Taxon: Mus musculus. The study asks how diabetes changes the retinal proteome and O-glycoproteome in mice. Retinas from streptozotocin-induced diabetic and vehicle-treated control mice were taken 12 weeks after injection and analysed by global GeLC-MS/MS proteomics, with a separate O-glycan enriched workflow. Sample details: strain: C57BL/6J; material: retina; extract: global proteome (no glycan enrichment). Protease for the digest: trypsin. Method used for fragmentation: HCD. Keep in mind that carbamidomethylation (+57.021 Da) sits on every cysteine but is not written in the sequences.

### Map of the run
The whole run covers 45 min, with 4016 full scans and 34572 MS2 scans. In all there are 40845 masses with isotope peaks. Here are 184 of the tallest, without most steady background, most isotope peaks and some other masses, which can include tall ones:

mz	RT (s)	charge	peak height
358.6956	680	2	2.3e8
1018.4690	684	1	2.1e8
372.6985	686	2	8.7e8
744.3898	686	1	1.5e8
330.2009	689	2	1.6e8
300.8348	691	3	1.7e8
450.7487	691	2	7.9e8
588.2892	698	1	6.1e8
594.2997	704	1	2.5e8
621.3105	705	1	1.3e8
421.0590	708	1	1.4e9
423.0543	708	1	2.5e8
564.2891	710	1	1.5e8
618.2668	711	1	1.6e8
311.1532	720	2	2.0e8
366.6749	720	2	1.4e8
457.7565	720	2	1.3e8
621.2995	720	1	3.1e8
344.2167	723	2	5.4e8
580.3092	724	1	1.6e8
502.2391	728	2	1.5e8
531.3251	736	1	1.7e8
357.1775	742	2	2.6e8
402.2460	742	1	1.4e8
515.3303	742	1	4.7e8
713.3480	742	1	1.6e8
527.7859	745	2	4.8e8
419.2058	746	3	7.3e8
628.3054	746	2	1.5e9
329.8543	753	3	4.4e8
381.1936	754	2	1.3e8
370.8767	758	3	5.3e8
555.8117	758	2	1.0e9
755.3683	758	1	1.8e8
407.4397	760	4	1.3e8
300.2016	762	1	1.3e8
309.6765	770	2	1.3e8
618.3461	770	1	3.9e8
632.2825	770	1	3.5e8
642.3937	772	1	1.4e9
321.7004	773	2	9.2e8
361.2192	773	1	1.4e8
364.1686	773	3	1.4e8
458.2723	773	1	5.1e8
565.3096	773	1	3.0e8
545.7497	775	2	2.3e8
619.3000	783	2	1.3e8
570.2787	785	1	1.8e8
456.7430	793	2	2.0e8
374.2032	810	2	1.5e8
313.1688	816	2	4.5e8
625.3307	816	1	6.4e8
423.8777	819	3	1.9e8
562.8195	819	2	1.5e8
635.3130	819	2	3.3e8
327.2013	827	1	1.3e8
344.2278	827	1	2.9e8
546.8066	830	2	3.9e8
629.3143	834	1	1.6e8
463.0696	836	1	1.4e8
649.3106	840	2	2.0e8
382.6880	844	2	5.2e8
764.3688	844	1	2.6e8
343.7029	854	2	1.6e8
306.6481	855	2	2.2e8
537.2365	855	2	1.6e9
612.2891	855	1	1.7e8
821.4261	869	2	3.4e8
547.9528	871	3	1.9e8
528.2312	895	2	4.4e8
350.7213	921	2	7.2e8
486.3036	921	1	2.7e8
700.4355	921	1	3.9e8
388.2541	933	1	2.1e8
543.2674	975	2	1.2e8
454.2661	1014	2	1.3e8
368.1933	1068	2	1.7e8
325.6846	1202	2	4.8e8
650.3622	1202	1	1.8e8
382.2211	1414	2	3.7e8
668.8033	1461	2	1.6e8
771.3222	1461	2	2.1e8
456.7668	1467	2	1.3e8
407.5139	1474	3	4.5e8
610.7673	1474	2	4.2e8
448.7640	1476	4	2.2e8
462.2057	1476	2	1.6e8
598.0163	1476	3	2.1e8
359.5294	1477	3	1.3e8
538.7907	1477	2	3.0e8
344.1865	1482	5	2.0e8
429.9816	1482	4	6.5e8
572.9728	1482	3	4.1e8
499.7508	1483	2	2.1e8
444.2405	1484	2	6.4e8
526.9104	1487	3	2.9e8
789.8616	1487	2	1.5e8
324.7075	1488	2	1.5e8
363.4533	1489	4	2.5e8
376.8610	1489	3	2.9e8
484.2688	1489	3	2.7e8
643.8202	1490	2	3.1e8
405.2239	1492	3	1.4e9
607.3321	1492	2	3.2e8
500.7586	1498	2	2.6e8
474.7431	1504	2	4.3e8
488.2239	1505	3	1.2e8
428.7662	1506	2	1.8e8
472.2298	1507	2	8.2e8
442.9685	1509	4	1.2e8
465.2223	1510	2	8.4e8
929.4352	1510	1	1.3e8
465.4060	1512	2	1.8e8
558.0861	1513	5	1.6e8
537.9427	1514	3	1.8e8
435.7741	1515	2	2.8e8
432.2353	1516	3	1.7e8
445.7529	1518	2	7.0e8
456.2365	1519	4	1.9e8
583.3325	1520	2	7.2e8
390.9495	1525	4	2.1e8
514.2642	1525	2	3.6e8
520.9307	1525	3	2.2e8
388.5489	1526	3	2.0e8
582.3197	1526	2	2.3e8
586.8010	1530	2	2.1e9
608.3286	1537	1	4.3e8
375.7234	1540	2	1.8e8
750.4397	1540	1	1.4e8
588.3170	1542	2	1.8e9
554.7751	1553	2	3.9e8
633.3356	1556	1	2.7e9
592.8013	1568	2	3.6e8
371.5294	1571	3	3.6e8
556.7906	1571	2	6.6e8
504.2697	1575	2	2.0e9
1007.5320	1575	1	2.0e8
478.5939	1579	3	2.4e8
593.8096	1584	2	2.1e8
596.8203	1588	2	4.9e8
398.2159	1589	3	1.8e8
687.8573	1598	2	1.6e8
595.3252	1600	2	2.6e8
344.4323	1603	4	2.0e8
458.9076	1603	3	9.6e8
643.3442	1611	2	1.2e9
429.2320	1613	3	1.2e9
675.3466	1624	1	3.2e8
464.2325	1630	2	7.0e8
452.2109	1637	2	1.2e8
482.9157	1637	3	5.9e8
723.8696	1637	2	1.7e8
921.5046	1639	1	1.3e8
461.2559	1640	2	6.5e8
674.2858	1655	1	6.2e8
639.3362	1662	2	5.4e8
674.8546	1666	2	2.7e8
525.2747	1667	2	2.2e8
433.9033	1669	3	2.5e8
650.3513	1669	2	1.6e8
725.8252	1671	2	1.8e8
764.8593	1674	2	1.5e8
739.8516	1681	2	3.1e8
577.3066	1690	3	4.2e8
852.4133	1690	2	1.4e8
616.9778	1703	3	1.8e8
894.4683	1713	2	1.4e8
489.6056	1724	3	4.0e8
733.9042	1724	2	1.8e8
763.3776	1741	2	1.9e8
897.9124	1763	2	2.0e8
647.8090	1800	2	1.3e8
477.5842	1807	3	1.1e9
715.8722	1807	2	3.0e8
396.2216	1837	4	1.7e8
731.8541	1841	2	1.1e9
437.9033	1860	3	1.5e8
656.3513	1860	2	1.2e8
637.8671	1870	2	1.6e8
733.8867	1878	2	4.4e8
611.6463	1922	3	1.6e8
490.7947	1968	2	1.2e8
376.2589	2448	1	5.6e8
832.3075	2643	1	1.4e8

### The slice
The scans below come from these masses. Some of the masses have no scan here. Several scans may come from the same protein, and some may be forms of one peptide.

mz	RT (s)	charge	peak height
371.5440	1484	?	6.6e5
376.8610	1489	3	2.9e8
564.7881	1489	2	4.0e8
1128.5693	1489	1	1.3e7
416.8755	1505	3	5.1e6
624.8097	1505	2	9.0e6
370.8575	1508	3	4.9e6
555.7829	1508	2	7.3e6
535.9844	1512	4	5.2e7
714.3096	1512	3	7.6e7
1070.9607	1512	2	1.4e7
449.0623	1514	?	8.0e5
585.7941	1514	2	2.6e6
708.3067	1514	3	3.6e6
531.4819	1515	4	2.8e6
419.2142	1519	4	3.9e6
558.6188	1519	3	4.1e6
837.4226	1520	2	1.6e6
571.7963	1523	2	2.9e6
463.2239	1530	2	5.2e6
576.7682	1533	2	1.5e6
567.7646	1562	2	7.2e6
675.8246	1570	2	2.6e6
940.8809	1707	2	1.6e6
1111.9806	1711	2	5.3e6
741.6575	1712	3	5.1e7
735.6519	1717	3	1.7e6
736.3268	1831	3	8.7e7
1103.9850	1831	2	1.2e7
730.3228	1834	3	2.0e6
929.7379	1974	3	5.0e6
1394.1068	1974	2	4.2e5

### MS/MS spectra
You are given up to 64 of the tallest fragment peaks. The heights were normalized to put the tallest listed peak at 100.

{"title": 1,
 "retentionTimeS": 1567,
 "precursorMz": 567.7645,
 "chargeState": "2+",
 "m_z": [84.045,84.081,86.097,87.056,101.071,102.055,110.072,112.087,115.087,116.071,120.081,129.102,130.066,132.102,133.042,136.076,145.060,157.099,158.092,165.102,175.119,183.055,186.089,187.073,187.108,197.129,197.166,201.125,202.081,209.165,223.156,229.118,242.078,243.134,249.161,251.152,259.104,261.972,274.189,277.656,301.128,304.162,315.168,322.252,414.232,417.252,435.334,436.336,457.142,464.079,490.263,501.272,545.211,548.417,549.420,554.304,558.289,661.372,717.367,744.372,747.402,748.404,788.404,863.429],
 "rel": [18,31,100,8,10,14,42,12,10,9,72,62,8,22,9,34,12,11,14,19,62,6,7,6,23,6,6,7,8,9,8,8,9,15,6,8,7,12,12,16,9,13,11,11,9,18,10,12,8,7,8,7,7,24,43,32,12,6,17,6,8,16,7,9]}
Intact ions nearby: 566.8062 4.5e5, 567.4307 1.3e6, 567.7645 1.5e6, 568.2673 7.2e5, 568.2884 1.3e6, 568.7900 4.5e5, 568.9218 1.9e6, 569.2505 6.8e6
Possible peptides:
1. FQDWGSVD(-h2o)AK - very low, 30%
Peak assignments:
F immonium	120.081
y1-H2O	129.102
K-NH3 immonium	84.081
Q-NH3 immonium	84.045
y6	558.289
y3	315.168
Q immonium	101.071
y4	414.232
y5	501.272
y2-NH3	201.125
b2-NH3	259.104
y7	744.372

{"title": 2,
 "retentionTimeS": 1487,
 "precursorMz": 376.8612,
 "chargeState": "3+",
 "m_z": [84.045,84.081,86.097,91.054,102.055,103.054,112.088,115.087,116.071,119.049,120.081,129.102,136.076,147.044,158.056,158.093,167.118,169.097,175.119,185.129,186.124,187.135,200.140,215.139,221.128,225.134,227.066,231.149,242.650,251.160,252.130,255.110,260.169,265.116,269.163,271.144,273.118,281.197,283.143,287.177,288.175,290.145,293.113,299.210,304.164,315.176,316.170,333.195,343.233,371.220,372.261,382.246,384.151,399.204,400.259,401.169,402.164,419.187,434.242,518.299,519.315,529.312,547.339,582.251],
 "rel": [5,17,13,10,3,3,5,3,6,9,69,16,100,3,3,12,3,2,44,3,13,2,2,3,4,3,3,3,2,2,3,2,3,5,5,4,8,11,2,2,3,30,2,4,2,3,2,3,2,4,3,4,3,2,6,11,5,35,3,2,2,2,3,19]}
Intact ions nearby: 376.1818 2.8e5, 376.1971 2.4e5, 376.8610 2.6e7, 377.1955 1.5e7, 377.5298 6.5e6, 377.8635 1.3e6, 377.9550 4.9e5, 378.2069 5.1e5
Possible peptides:
1. GKITFYEDR - very high, 99%
Peak assignments:
Y immonium	136.076
F immonium	120.081
y1	175.119
y3	419.187
y2	290.145
y4	582.251
K-NH3 immonium	84.081
L/I immonium	86.097
b2	186.124
y1-NH3	158.093
b3-H2O	281.197
y2-NH3	273.118
b4	400.259
E-H2O immonium	84.045
y3-NH3	402.164
R-NH3 immonium	112.088
internal YE-CO	265.116
b4-H2O	382.246
b3	299.210
E immonium	102.055
a4	372.261
internal IT	215.139
internal KIT	343.233
internal YE	293.113
b2-NH3	169.097
b5-H2O	529.312

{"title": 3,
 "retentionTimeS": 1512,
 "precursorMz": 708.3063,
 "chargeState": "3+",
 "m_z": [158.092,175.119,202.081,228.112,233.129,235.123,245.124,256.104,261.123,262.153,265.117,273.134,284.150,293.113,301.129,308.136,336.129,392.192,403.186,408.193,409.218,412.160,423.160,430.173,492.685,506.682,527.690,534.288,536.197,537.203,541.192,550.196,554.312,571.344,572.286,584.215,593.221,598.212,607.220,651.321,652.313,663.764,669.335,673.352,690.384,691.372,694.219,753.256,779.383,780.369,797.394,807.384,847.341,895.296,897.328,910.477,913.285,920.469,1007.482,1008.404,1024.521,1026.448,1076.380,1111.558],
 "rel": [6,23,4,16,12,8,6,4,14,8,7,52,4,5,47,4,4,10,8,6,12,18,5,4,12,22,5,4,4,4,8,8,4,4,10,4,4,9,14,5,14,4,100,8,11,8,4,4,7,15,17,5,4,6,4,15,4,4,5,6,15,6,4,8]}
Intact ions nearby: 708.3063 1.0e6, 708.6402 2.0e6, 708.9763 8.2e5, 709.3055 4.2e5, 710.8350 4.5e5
Possible peptides:
1. HYECSTD(-h2o)HSNLQPYFSR - low, 55%
2. HYECS(-h2o)TDHSNLQPYFSR - very low, 20%
3. HYECST(-h2o)DHSNLQPYFSR - very low, 10%
Peak assignments (top candidate):
y5	669.335
a2	273.134
b2	301.129
y1	175.119
b8²⁺	506.682
b3-H2O	412.160
y6	797.394
y7	910.477
y8	1024.521
y6-NH3	780.369
b10²⁺	607.220
y5-NH3	652.313
internal PY	261.123
internal PY-CO	233.129
y3	409.218
y3-NH3	392.192
y4	572.286
b10-H2O²⁺	598.212
y2	262.153
b9-H2O²⁺	541.192
y9	1111.558
b9²⁺	550.196
internal YE-CO	265.117
y6-H2O	779.383
internal PYF	408.193
y1-NH3	158.092
y2-NH3	245.124
internal YE	293.113
y5-H2O	651.321
internal STD(-h2o)H	423.160
internal TD(-h2o)H	336.129
internal SN	202.081
b3	430.173
b11²⁺	663.764

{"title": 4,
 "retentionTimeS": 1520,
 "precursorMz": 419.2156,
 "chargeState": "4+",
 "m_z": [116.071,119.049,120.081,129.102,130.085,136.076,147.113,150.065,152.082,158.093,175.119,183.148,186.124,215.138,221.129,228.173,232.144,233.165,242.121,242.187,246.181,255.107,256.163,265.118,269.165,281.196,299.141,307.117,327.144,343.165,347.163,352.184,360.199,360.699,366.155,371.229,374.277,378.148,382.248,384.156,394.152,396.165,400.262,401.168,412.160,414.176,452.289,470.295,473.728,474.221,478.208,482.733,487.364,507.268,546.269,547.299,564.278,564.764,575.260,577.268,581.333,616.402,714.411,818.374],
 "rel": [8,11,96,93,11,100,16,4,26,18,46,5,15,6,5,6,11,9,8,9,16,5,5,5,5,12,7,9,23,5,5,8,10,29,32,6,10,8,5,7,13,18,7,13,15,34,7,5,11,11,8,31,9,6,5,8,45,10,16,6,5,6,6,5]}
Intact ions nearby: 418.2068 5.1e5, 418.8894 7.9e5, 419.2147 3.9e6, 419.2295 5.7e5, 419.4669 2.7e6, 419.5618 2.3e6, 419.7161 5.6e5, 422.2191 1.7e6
Possible peptides:
1. GKITFYEDRGFQGR - very high, 99%
Peak assignments:
Y immonium	136.076
F immonium	120.081
y1	175.119
y8²⁺	482.733
y6²⁺	360.699
y1-NH3	158.093
b2	186.124
b3-H2O	281.196
y8-H2O²⁺	473.728
y8-NH3²⁺	474.221
y2	232.144
y3	360.199
internal KI	242.187
y6-NH3²⁺	352.184
y4	507.268
internal IT	215.138
b4-H2O	382.248

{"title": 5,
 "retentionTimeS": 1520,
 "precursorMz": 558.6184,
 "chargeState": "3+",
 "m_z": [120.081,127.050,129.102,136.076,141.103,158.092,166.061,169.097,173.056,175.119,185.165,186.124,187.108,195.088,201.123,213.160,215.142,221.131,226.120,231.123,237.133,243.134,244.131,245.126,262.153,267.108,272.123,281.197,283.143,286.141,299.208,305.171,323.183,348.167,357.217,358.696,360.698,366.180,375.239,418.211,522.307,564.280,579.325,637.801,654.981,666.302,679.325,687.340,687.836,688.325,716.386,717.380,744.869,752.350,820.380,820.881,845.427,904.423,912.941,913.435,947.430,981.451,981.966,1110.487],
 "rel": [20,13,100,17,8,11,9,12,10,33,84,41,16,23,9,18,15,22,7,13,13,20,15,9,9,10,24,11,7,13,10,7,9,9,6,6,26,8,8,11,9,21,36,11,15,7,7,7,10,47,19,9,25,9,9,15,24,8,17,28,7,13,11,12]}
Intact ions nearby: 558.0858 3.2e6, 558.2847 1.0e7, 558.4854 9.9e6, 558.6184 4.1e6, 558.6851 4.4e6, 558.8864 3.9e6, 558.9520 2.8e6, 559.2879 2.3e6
Same neutral mass as scan 4, in a different charge state and at about the same time. The peaks in common include scan 4's b2, y1 and y6²⁺.
Possible peptides:
1. GKITFYEDRGFQGR - very high, 99%
Peak assignments:
y11²⁺	688.325
b2	186.124
y1	175.119
y6²⁺	360.698
y12²⁺	744.869
F immonium	120.081
Y immonium	136.076
b2-NH3	169.097
y9-NH3	1110.487
y1-NH3	158.092
y7²⁺	418.211
y10²⁺	637.801
b3-H2O	281.197
b3	299.208
b3-H2O²⁺	141.103
y8-NH3	947.430
y11-H2O²⁺	679.325

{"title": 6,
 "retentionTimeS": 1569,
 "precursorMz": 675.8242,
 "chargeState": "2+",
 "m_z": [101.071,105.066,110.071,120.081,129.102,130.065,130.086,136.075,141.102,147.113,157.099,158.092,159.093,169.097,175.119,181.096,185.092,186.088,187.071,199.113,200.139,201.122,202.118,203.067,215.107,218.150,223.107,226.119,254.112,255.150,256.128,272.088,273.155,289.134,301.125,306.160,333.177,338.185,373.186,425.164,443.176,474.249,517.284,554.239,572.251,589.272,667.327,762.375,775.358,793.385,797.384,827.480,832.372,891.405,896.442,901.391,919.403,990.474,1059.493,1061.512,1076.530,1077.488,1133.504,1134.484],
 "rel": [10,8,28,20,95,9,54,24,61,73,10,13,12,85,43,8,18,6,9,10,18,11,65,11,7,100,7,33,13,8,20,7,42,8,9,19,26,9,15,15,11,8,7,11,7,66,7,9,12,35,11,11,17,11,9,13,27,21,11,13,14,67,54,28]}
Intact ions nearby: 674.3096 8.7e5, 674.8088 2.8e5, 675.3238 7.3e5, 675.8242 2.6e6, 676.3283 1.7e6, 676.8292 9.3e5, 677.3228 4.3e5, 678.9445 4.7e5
Possible peptides:
1. (ac)-RFQDWGSVDAK - moderate, 70%
Peak assignments:
y2	218.150
y1-H2O	129.102
y1	147.113
b4	589.272
y1-NH3	130.086
b9	1133.504
b7	919.403
y3	333.177
F immonium	120.081
y2-H2O	200.139
b6	832.372
b7-H2O	901.391
b5	775.358
W immonium	159.093
y2-NH3	201.122
a7	891.405
Q immonium	101.071
y7	762.375
b3	474.249
b4-NH3	572.251

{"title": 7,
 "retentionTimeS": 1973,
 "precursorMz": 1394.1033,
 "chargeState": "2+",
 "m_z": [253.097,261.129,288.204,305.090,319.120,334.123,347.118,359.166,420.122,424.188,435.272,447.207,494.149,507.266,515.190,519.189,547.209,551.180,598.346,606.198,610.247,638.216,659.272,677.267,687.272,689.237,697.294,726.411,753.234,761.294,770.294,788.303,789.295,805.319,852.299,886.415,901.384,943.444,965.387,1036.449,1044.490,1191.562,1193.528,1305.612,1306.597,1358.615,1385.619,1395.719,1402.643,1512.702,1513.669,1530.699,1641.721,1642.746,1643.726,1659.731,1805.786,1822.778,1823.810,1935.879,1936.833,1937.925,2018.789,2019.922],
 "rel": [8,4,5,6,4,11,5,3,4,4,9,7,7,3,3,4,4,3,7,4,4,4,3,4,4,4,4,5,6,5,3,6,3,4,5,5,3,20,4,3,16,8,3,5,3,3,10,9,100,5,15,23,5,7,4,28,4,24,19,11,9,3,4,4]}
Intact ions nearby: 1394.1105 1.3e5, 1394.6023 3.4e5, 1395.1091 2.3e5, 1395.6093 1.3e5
Possible peptides:
1. VDSGCWM(ox)LYEQPNFTGCQYFLR - very high, 99%
Peak assignments:
y11	1402.643
y13	1659.731
y12	1530.699
y7	943.444
y8	1044.490
y12-NH3	1513.669
internal WM(ox)	334.123
y15	1935.879
y11-NH3	1385.619
y3	435.272
y9	1191.562
y4	598.346
internal CWM(ox)	494.149
y13-NH3	1642.746
internal WM(ox)L	447.207
b7-CH4SO	788.303
internal SGC	305.090
b7	852.299
y10	1305.612
internal CW	347.118
y2	288.204
y6	886.415
y13-H2O	1641.721
y12-H2O	1512.702
internal M(ox)LY	424.188
b8	965.387
internal PNFTGC	677.267
y14-NH3	1805.786
b5	519.189
internal CW-CO	319.120
b8-CH4SO	901.384

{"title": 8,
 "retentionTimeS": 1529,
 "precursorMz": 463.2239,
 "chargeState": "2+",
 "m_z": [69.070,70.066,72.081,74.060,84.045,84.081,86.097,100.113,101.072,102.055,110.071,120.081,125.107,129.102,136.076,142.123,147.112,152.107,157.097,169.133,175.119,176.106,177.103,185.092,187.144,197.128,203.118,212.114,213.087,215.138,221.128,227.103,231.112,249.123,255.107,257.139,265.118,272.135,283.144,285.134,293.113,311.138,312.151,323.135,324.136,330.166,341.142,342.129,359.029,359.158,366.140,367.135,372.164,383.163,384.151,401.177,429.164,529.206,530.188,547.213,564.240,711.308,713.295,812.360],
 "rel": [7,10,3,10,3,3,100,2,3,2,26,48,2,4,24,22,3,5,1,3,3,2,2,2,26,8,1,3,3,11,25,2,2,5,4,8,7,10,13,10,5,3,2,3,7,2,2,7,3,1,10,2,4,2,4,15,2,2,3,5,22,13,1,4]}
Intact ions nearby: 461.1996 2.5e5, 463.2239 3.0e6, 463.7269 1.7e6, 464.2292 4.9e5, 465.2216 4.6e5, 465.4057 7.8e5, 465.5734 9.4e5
Possible peptides:
1. ITFYED(-h2o)R - high, 90%
Peak assignments:
L/I immonium	86.097
F immonium	120.081
a2	187.144
internal TF-CO	221.128
Y immonium	136.076
y4	564.240
y3	401.177
internal FY-CO	283.144
y5	711.308
b2	215.138
T immonium	74.060
y2	272.135
b2-H2O	197.128
internal YE-CO	265.118
internal YE	293.113
internal TF	249.123
y4-NH3	547.213
y3-NH3	384.151
y6	812.360
y2-NH3	255.107
internal FY	311.138
y1	175.119
E-H2O immonium	84.045
internal TF-H2O	231.112
E immonium	102.055
y3-H2O	383.163

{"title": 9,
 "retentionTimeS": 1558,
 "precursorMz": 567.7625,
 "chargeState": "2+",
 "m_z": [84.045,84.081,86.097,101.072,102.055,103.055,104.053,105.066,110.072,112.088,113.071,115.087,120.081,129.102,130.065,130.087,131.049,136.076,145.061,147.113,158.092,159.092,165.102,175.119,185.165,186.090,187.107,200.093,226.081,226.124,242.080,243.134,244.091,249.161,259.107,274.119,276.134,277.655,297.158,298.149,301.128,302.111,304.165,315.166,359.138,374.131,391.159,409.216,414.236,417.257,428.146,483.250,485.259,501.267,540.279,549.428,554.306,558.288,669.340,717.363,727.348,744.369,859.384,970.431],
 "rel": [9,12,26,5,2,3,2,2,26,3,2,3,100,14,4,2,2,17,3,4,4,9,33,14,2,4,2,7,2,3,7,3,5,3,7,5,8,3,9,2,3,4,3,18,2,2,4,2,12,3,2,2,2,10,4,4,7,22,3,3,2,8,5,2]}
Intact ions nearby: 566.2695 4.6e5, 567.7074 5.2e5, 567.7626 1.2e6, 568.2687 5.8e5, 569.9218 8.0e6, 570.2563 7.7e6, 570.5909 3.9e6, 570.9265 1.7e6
Possible peptides:
1. FQDWGSVD(-h2o)AK - high, 85%
Peak assignments:
F immonium	120.081
y6	558.288
y3	315.166
y1-H2O	129.102
y4	414.236
K-NH3 immonium	84.081
y5	501.267
W immonium	159.092
Q-NH3 immonium	84.045
y3-H2O	297.158
y7	744.369
b2	276.134
b2-NH3	259.107
y8	859.384
internal QD	244.091
Q immonium	101.072
internal DW-CO	274.119
b3	391.159
y1	147.113
internal DW	302.111
y6-H2O	540.279
internal GS	145.061
y1-NH3	130.087
y7-NH3	727.348
internal SV	187.107
b3-NH3	374.131
y9-NH3	970.431
y5-H2O	483.250

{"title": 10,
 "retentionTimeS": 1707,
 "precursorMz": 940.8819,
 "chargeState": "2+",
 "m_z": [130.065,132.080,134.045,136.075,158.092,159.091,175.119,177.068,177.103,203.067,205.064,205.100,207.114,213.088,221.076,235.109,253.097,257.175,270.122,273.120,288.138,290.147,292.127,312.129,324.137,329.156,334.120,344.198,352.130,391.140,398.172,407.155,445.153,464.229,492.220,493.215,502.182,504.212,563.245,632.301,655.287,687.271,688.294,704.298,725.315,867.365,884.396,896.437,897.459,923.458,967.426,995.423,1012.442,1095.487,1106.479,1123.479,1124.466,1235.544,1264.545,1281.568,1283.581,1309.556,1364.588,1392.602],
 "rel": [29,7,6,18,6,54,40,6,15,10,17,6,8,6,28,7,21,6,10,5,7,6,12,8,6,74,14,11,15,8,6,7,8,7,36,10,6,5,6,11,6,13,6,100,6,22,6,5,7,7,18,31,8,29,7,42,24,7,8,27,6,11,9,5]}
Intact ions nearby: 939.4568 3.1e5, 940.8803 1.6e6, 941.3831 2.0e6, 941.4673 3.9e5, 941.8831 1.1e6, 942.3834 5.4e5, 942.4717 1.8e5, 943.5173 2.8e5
Possible peptides:
1. RGDYPDYQQWM(ox)GFSD - very high, 99%
Peak assignments:
b6	704.298
b3	329.156
W immonium	159.091
b9	1123.479
b4	492.220
b8	995.423
a9	1095.487
y2	221.076
a10	1281.568
b7	867.365
Y immonium	136.075
a8	967.426
internal M(ox)G	205.064
internal M(ox)GF	352.130
internal WM(ox)	334.120
b6-NH3	687.271
internal YQ	292.127
b10	1309.556
y2-H2O	203.067
internal WM(ox)G	391.140
internal FS-CO	207.114
b3-NH3	312.129
internal FS	235.109
y4-H2O	407.155
internal PD	213.088
y1	134.045
internal M(ox)G-CO	177.068
b10²⁺	655.287
b11-CH4SO	1392.602

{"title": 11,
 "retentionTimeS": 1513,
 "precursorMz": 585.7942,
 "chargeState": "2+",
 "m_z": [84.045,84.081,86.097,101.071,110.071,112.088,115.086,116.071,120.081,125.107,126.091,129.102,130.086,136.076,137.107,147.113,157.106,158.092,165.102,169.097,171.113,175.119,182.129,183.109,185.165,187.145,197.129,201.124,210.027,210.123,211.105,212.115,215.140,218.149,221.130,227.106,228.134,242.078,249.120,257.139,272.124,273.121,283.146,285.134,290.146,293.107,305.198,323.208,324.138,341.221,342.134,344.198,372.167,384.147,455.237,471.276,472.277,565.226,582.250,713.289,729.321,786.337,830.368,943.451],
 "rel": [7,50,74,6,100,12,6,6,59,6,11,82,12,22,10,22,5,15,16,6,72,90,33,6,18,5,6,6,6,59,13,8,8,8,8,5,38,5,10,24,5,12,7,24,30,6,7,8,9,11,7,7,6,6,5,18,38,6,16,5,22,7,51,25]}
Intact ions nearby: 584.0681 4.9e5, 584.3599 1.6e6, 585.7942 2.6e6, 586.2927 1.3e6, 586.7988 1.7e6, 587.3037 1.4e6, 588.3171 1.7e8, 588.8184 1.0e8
Relative to scan 2, this peptide measures about 42.01 Da heavier. The peaks in common include scan 2's y1, y2 and y4. Shifted by that mass: scan 2's b2 to 228.134, b3 to 341.221.
Possible peptides:
1. (ac)-GKITFYEDR - very high, 99%
Peak assignments:
y1	175.119
L/I immonium	86.097
F immonium	120.081
b2-H2O	210.123
y6	830.368
K-NH3 immonium	84.081
b2	228.134
y2	290.146
y7	943.451
Y immonium	136.076
y5	729.321
y4	582.250
y1-NH3	158.092
b2-NH3	211.105
y2-NH3	273.121
R-NH3 immonium	112.088
b3	341.221
b3-H2O	323.208
internal IT	215.140
E-H2O immonium	84.045
y4-NH3	565.226
internal IT-H2O	197.129
internal IT-CO	187.145

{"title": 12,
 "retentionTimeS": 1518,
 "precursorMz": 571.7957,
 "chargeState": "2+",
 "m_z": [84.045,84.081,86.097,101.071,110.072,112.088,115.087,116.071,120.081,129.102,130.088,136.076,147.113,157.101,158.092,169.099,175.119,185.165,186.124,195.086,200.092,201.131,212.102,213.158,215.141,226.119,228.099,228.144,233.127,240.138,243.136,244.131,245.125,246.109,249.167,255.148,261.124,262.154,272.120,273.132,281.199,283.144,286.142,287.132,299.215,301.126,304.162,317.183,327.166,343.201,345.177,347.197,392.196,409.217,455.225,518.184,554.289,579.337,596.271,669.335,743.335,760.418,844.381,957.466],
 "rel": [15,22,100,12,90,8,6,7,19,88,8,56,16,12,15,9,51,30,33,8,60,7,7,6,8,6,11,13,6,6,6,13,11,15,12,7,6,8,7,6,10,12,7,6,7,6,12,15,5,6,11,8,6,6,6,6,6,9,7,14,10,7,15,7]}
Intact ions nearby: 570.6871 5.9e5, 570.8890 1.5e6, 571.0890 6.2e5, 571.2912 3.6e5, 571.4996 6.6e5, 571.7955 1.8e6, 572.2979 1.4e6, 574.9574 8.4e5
Possible peptides: not identified

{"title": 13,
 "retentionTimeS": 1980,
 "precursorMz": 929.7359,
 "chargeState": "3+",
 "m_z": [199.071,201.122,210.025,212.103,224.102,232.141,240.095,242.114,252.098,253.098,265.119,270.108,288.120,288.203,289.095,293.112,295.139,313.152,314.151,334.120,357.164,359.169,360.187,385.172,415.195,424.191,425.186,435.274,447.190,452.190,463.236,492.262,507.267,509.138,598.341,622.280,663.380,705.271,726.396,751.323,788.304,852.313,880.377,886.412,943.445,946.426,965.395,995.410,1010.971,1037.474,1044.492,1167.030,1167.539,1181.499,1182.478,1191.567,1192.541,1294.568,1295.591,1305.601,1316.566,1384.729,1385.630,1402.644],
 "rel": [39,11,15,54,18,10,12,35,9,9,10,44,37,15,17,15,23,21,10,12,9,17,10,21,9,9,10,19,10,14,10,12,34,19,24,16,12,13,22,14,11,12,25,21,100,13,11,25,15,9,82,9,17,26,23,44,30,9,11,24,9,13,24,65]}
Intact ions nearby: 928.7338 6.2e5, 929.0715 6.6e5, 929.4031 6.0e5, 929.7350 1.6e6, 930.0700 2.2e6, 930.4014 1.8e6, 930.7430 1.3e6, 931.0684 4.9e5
The same neutral mass as scan 7, in a different charge state and at about the same time. Shared peaks include scan 7's y3, y4, y6, y7, y8, y9, y10 and y11.
Possible peptides:
1. VDSGCWM(ox)LYEQPNFTGCQYFLR - very high, 99%
Peak assignments:
y7	943.445
y8	1044.492
y11	1402.644
y9	1191.567
y11-NH3	1385.630
y4	598.341
y10	1305.601
y5	726.396
y6	886.412
y3	435.274
y2	288.203
b6	705.271
b7	852.313
b7-CH4SO	788.304
b8	965.395
internal M(ox)LY	424.191

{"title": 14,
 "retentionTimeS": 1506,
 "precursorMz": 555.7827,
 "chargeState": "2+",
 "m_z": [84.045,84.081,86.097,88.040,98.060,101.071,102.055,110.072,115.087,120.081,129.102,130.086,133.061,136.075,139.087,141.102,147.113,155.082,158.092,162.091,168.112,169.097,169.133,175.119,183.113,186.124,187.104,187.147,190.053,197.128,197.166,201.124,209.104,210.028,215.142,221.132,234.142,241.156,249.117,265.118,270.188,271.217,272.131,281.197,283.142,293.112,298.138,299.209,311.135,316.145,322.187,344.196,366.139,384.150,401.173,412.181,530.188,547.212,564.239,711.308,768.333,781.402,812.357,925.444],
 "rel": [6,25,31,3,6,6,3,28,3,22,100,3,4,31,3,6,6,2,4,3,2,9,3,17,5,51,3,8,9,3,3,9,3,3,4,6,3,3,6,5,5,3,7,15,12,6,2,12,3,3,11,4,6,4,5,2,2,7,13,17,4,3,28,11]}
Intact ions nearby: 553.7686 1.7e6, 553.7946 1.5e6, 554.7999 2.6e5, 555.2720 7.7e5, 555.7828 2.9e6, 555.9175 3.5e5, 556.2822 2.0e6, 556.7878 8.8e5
Compared with scan 2, the neutral mass is about 18.01 Da lighter. The peaks in common include that scan's b2, b3 and y1. Moved by the same mass: scan 2's y2 to 272.131, y3 to 401.173, y4 to 564.239.
Possible peptides:
1. GKITFYED(-h2o)R - moderate, 80%
2. GKITFYE(-h2o)DR - very low, 5%
Peak assignments (top candidate):
b2	186.124
L/I immonium	86.097
Y immonium	136.075
y6	812.357
K-NH3 immonium	84.081
F immonium	120.081
y1	175.119
y5	711.308
b3-H2O	281.197
y4	564.239
b3	299.209
y7	925.444
b2-NH3	169.097
y2	272.131
y4-NH3	547.212
internal YE	293.112
E-H2O immonium	84.045
internal YE-CO	265.118
y3	401.173
y1-NH3	158.092
y3-NH3	384.150
E immonium	102.055
a3	271.217
b2-H2O	168.112

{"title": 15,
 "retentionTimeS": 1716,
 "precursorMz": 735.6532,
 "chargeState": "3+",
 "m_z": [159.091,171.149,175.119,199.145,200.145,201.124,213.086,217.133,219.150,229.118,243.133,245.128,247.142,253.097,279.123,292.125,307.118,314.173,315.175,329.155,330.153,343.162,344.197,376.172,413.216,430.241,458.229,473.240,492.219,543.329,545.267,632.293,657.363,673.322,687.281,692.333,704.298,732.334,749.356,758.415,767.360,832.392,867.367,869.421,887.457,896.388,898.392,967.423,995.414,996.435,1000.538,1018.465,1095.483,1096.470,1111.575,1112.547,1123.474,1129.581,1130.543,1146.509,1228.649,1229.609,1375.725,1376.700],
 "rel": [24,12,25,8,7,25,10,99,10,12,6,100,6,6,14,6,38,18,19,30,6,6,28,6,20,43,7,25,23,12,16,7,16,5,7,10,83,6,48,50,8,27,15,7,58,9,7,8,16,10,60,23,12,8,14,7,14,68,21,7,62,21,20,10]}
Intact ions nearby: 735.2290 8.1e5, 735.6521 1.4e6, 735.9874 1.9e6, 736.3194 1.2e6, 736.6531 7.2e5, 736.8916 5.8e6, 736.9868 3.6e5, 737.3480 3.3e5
Compared with scan 10, this peptide measures about 324.19 Da heavier. Shared peaks include that scan's b3, b4, b6, b7, b8 and b9. Shifted by that mass: that scan's y1 to 458.229 (y4 here), y2 to 545.267 (y5 here).
Possible peptides:
1. RGDYPDYQQWM(ox)GFSD(-h2o)SVR - moderate, 65%
2. RGDYPDYQQWM(ox)GFSDS(-h2o)VR - very low, 20%
3. RGDYPDYQQWM(ox)GFS(-h2o)DSVR - very low, 5%
Peak assignments (top candidate):
b6	704.298
y7	749.356
b3	329.155
y3-NH3	344.197
y8-CH4SO	832.392
y1	175.119
W immonium	159.091
b4	492.219
y9-CH4SO	1018.465
y5	545.267
b8	995.414
b7	867.367
b9	1123.474
a9	1095.483
y6	692.333
y8	896.388
a8	967.423
y4	458.229
b6-NH3	687.281
y7-NH3	732.334

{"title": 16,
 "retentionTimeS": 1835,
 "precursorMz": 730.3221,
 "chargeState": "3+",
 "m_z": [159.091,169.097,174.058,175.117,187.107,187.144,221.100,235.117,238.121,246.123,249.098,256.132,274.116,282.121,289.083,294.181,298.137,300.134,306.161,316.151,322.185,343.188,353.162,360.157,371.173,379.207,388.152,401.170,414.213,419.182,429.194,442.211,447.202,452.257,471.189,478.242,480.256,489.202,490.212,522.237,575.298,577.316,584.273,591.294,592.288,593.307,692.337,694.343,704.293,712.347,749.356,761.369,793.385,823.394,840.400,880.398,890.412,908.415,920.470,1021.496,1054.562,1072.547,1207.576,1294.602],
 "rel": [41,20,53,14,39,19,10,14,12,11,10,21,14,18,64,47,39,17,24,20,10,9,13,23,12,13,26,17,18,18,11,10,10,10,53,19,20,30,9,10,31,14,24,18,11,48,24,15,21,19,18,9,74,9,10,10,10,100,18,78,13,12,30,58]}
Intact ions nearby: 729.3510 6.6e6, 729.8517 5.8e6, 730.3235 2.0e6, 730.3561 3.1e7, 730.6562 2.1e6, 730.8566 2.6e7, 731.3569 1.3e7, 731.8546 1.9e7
Possible peptides:
1. RGDYPDYQQWMGFSD(-h2o)SVR - very low, 25%
2. RGDYPDYQQWMGFSDS(-h2o)VR - very low, 10%
3. RGDYPDYQQWMGFS(-h2o)DSVR - very low, 5%
Peak assignments (top candidate):
W immonium	159.091
b8-H2O²⁺	489.202
y6	692.337
b6	704.293
y7	749.356
y1	175.117
y8	880.398

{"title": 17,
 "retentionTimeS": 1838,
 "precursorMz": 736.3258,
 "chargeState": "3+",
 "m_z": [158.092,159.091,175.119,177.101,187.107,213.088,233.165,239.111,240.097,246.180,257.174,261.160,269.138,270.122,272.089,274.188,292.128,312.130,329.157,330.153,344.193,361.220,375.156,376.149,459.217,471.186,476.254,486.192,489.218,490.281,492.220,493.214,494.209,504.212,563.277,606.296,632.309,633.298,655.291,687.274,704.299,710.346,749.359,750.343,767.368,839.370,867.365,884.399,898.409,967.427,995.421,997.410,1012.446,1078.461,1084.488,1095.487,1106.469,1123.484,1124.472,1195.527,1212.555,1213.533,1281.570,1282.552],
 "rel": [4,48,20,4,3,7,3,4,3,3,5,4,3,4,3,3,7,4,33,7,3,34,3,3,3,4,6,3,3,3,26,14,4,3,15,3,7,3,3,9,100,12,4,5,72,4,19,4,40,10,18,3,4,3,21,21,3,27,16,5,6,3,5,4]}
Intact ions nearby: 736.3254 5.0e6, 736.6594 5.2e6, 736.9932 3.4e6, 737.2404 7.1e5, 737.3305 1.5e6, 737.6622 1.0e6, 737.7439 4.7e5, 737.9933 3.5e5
Against scan 10, the neutral mass is about 326.21 Da heavier. Shared peaks include that scan's b3, b4, b6, b7, b8 and b9.
Possible peptides:
1. RGDYPDYQQWMGFSDSVR - very high, 99%
Peak assignments:
b6	704.299
y7	767.368
W immonium	159.091
y8	898.409
y3	361.220
b3	329.157
b9	1123.484
b4	492.220
y9	1084.488
a9	1095.487
y1	175.119
b7	867.365
b8	995.421
y5	563.277
y6	710.346
a8	967.427
b6-NH3	687.274
internal YQ	292.128
internal PD	213.088
y10	1212.555
y10-NH3	1195.527
y7-NH3	750.343
y1-NH3	158.092
b3-NH3	312.130
a7	839.370
y7-H2O	749.359
y2	274.188
internal SV	187.107
y3-NH3	344.193
internal PDYQ	504.212
internal DYP	376.149
y4-NH3	459.217

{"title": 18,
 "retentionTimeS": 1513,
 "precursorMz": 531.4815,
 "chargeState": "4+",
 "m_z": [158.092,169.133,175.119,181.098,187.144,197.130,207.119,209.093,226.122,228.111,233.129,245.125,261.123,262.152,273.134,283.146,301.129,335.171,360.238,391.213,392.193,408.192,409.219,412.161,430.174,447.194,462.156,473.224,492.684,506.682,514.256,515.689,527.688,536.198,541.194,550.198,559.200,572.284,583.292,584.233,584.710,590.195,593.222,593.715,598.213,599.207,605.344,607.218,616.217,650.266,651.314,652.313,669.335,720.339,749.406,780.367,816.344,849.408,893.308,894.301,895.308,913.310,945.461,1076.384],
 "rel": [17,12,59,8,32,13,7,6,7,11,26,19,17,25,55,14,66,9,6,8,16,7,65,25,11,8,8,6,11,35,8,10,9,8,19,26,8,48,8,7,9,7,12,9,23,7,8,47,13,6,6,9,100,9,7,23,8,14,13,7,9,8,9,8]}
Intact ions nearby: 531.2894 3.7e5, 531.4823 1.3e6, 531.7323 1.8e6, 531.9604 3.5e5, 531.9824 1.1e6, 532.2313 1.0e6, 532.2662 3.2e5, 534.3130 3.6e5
Possible peptides: unidentified

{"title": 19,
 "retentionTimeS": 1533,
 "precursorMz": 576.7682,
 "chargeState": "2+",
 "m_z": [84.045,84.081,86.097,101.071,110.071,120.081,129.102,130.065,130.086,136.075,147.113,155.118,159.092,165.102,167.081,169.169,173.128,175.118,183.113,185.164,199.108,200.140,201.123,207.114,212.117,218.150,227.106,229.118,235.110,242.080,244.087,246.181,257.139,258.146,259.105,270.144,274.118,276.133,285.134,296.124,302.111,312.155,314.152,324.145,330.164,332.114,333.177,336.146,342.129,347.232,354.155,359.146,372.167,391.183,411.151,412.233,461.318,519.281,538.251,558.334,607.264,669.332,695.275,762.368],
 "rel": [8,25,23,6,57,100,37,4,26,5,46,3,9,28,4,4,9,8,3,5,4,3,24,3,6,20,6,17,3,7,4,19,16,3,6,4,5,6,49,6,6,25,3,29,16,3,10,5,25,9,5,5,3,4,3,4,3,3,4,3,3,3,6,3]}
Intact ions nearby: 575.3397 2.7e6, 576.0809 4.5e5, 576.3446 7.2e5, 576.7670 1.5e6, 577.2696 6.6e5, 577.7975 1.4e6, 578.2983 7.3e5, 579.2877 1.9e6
Compared with scan 9, this peptide measures about 18.01 Da heavier. Shared peaks include scan 9's b2 and y1. Shifted by that mass: that scan's y3 to 333.177, y5 to 519.281, y7 to 762.368.
Possible peptides:
1. FQDWGSVDAK - very high, 99%
Peak assignments:
F immonium	120.081
y1	147.113
y1-H2O	129.102
y1-NH3	130.086
K-NH3 immonium	84.081
y2-NH3	201.123
y2	218.150
y3	333.177
W immonium	159.092
Q-NH3 immonium	84.045
Q immonium	101.071
b2-NH3	259.105
b2	276.133
y2-H2O	200.140
y5	519.281
y7	762.368

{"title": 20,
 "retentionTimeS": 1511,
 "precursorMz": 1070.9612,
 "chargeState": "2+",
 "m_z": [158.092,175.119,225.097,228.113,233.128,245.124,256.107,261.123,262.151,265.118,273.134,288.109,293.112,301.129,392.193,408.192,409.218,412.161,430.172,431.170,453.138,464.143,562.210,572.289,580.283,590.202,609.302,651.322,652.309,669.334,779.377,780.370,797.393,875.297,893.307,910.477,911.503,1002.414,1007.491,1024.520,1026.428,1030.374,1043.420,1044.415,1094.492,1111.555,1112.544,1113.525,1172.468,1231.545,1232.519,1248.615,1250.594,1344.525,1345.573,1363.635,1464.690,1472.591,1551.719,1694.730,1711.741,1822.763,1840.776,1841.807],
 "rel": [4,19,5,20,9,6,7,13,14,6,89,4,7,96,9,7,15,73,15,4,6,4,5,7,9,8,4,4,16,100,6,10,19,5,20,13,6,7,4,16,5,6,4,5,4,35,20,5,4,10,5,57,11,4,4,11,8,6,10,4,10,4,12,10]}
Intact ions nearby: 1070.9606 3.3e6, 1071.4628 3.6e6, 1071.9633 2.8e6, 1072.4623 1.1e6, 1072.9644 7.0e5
Possible peptides:
1. HYECSTDHSNLQPYFSR - very high, 99%
Peak assignments:
y5	669.334
b2	301.129
a2	273.134
b3-H2O	412.161
y10	1248.615
y9	1111.555
b7	893.307
y1	175.119
y6	797.393
y5-NH3	652.309
y8	1024.520
y3	409.218
b3	430.172
y2	262.151
y7	910.477
internal PY	261.123
y15	1840.776
y11	1363.635
y14	1711.741
y13	1551.719
y6-NH3	780.370
y3-NH3	392.193
internal PY-CO	233.128
b4	590.202
y12	1464.690
internal YE	293.112
internal PYF	408.192
y4	572.289
b12	1472.591
y6-H2O	779.377
internal YE-CO	265.118
y2-NH3	245.124
b8	1030.374
b7-H2O	875.297
a4	562.210
internal HS	225.097
internal CSTD	464.143
b11	1344.525
y8-NH3	1007.491
y5-H2O	651.322
y15-H2O	1822.763
y1-NH3	158.092
y14-NH3	1694.730

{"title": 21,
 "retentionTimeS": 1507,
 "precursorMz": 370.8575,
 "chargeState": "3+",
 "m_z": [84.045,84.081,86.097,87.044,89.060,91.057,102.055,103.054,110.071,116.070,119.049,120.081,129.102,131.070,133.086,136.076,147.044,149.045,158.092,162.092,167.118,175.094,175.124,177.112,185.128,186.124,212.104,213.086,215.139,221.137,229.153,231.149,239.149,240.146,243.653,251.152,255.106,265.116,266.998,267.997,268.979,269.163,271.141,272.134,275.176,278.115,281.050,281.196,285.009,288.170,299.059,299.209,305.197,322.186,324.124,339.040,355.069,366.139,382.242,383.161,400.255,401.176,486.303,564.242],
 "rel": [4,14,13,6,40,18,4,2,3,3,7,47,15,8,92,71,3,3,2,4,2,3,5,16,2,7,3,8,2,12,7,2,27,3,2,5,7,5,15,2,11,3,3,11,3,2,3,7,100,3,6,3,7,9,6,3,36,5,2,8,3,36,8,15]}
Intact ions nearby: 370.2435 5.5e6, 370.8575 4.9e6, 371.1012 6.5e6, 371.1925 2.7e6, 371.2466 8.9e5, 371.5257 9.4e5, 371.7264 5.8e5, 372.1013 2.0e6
Against scan 2, this peptide measures about 18.01 Da lighter. Recurring here: that scan's b2, b3 and b4. Shifted by that mass: that scan's y2 to 272.134, y3 to 401.176, y4 to 564.242.
Possible peptides:
1. GKITFYED(-h2o)R - high, 90%
Peak assignments:
Y immonium	136.076
F immonium	120.081
y3	401.176
y4	564.242
K-NH3 immonium	84.081
L/I immonium	86.097
y2	272.134
y3-H2O	383.161
b2	186.124
y2-NH3	255.106
b3-H2O	281.196
E-H2O immonium	84.045
E immonium	102.055
b4	400.255
b3	299.209
y1-NH3	158.092
b4-H2O	382.242

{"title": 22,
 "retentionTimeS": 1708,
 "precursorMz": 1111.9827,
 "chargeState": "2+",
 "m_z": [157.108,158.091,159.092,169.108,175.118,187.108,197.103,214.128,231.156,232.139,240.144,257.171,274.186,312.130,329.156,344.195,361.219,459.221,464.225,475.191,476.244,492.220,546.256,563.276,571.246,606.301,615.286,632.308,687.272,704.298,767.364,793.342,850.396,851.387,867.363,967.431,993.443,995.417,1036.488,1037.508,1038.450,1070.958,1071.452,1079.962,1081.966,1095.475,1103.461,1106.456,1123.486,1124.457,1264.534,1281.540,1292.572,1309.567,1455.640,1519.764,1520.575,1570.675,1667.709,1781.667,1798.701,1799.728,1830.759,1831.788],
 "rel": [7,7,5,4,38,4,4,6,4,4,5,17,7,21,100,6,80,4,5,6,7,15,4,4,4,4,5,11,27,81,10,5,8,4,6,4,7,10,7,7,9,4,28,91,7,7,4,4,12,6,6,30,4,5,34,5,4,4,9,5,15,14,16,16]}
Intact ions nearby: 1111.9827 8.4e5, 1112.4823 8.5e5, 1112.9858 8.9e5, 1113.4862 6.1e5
Relative to scan 17, the neutral mass is about 16.00 Da heavier. Recurring here: that scan's b7, b8, b9, y1, y2, y3, y5 and y7.
Possible peptides:
1. RGDYPDYQQWM(ox)GFSDSVR - very high, 99%
Peak assignments:
b3	329.156
b6	704.298
y3	361.219
y1	175.118
b6-NH3	687.272
b3-NH3	312.130
b4	492.220
b9	1123.486
y7	767.364
b8	995.417
a9	1095.475
y2	274.186
y1-H2O	157.108
y4	476.244
y1-NH3	158.091
y9-CH4SO	1036.488
y3-NH3	344.195
b2	214.128
b4-NH3	475.191
b7	867.363
b10	1309.567
W immonium	159.092
a4	464.225
y4-NH3	459.221
precursor-NH3²⁺	1103.461
b2-NH3	197.103
y5-NH3	546.256
y5	563.276
b9-NH3	1106.456
internal SV	187.108

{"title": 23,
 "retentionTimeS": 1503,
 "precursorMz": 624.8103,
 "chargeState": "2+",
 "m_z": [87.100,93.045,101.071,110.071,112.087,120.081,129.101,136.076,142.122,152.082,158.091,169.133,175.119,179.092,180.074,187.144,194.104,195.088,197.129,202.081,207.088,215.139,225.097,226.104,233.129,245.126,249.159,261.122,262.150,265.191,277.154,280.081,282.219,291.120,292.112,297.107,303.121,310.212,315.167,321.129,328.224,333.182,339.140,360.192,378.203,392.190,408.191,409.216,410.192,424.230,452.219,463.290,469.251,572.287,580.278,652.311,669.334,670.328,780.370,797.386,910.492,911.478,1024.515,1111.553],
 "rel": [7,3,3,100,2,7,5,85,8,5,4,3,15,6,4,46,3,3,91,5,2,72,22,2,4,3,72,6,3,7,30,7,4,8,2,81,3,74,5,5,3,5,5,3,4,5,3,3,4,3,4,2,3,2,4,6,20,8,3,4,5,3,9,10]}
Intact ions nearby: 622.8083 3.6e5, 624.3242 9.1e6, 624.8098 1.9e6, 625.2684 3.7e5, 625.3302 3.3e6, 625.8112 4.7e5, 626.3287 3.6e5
Against scan 20, the neutral mass is about 892.30 Da lighter. The peaks in common include that scan's y2, y3, y4, y5, y6, y7, y8 and y9. Moved by the same mass: that scan's b11 to 452.219 (b4 here), b12 to 580.278 (b5 here).
Possible peptides:
1. HSNLQPYFSR - very high, 99%
Peak assignments:
H immonium	110.071
Y immonium	136.076
b2	225.097
y5	669.334
y1	175.119
y9	1111.553
y8	1024.515
F immonium	120.081
y5-NH3	652.311
b3	339.140
internal SNL	315.167
y3-NH3	392.190
y7	910.492
b3-H2O	321.129
y6	797.386
b4	452.219
b5	580.278
y1-NH3	158.091
internal PYF	408.191
y6-NH3	780.370
y3	409.216
a4	424.230
y2-NH3	245.126
y2	262.150
Q immonium	101.071
y4	572.287
R-NH3 immonium	112.087
b2-H2O	207.088

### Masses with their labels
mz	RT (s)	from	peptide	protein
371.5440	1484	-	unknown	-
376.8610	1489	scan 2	GKITFYEDR	Crygd (or a close relative)
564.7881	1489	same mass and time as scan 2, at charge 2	GKITFYEDR	Crygd (or a close relative)
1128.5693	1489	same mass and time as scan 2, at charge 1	GKITFYEDR	Crygd (or a close relative)
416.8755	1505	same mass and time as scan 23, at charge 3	HSNLQPYFSR	Crygd (or a close relative)
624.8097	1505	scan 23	HSNLQPYFSR	Crygd (or a close relative)
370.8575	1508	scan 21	GKITFYED(-h2o)R	Crygd (or a close relative)
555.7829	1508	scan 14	GKITFYED(-h2o)R (site uncertain)	Crygd (or a close relative)
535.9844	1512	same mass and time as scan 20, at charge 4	HYECSTDHSNLQPYFSR	Crygd (or a close relative)
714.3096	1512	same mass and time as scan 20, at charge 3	HYECSTDHSNLQPYFSR	Crygd (or a close relative)
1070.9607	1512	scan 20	HYECSTDHSNLQPYFSR	Crygd (or a close relative)
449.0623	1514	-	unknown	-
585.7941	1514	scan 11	(ac)-GKITFYEDR	Crygd (or a close relative)
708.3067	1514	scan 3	HYECSTD(-h2o)HSNLQPYFSR (site uncertain)	Crygd (or a close relative)
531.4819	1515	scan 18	unknown	-
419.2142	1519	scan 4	GKITFYEDRGFQGR	Crygd (or a close relative)
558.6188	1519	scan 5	GKITFYEDRGFQGR	Crygd (or a close relative)
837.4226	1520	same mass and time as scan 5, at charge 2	GKITFYEDRGFQGR	Crygd (or a close relative)
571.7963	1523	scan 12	unknown	-
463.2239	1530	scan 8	ITFYED(-h2o)R	Crygd (or a close relative)
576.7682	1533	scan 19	FQDWGSVDAK	Crygc
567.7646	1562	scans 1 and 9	FQDWGSVD(-h2o)AK	Crygc
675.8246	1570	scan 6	(ac)-RFQDWGSVDAK (uncertain)	Crygc, if the peptide is right
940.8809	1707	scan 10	RGDYPDYQQWM(ox)GFSD	Crygd (or a close relative)
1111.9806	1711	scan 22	RGDYPDYQQWM(ox)GFSDSVR	Crygd (or a close relative)
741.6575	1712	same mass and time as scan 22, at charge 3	RGDYPDYQQWM(ox)GFSDSVR	Crygd (or a close relative)
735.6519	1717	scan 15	RGDYPDYQQWM(ox)GFSD(-h2o)SVR (site uncertain)	Crygd (or a close relative)
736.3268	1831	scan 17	RGDYPDYQQWMGFSDSVR	Crygd (or a close relative)
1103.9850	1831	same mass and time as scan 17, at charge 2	RGDYPDYQQWMGFSDSVR	Crygd (or a close relative)
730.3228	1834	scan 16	RGDYPDYQQWMGFSD(-h2o)SVR (only a guess)	Crygd (or a close relative), if the peptide is right
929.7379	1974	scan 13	VDSGCWM(ox)LYEQPNFTGCQYFLR	Crygd
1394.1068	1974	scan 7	VDSGCWM(ox)LYEQPNFTGCQYFLR	Crygd

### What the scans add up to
- Scans 2, 3, 4, 5, 7, 8, 10, 11, 13, 14, 15, 17, 20, 21, 22 and 23: 8 peptides of Gamma-crystallin D (Crygd, P04342). These scans cover residues 2-32 and 38-77 of its 174 residues. 7 of the peptides could also come from a close relative. Scan 16 may belong here too.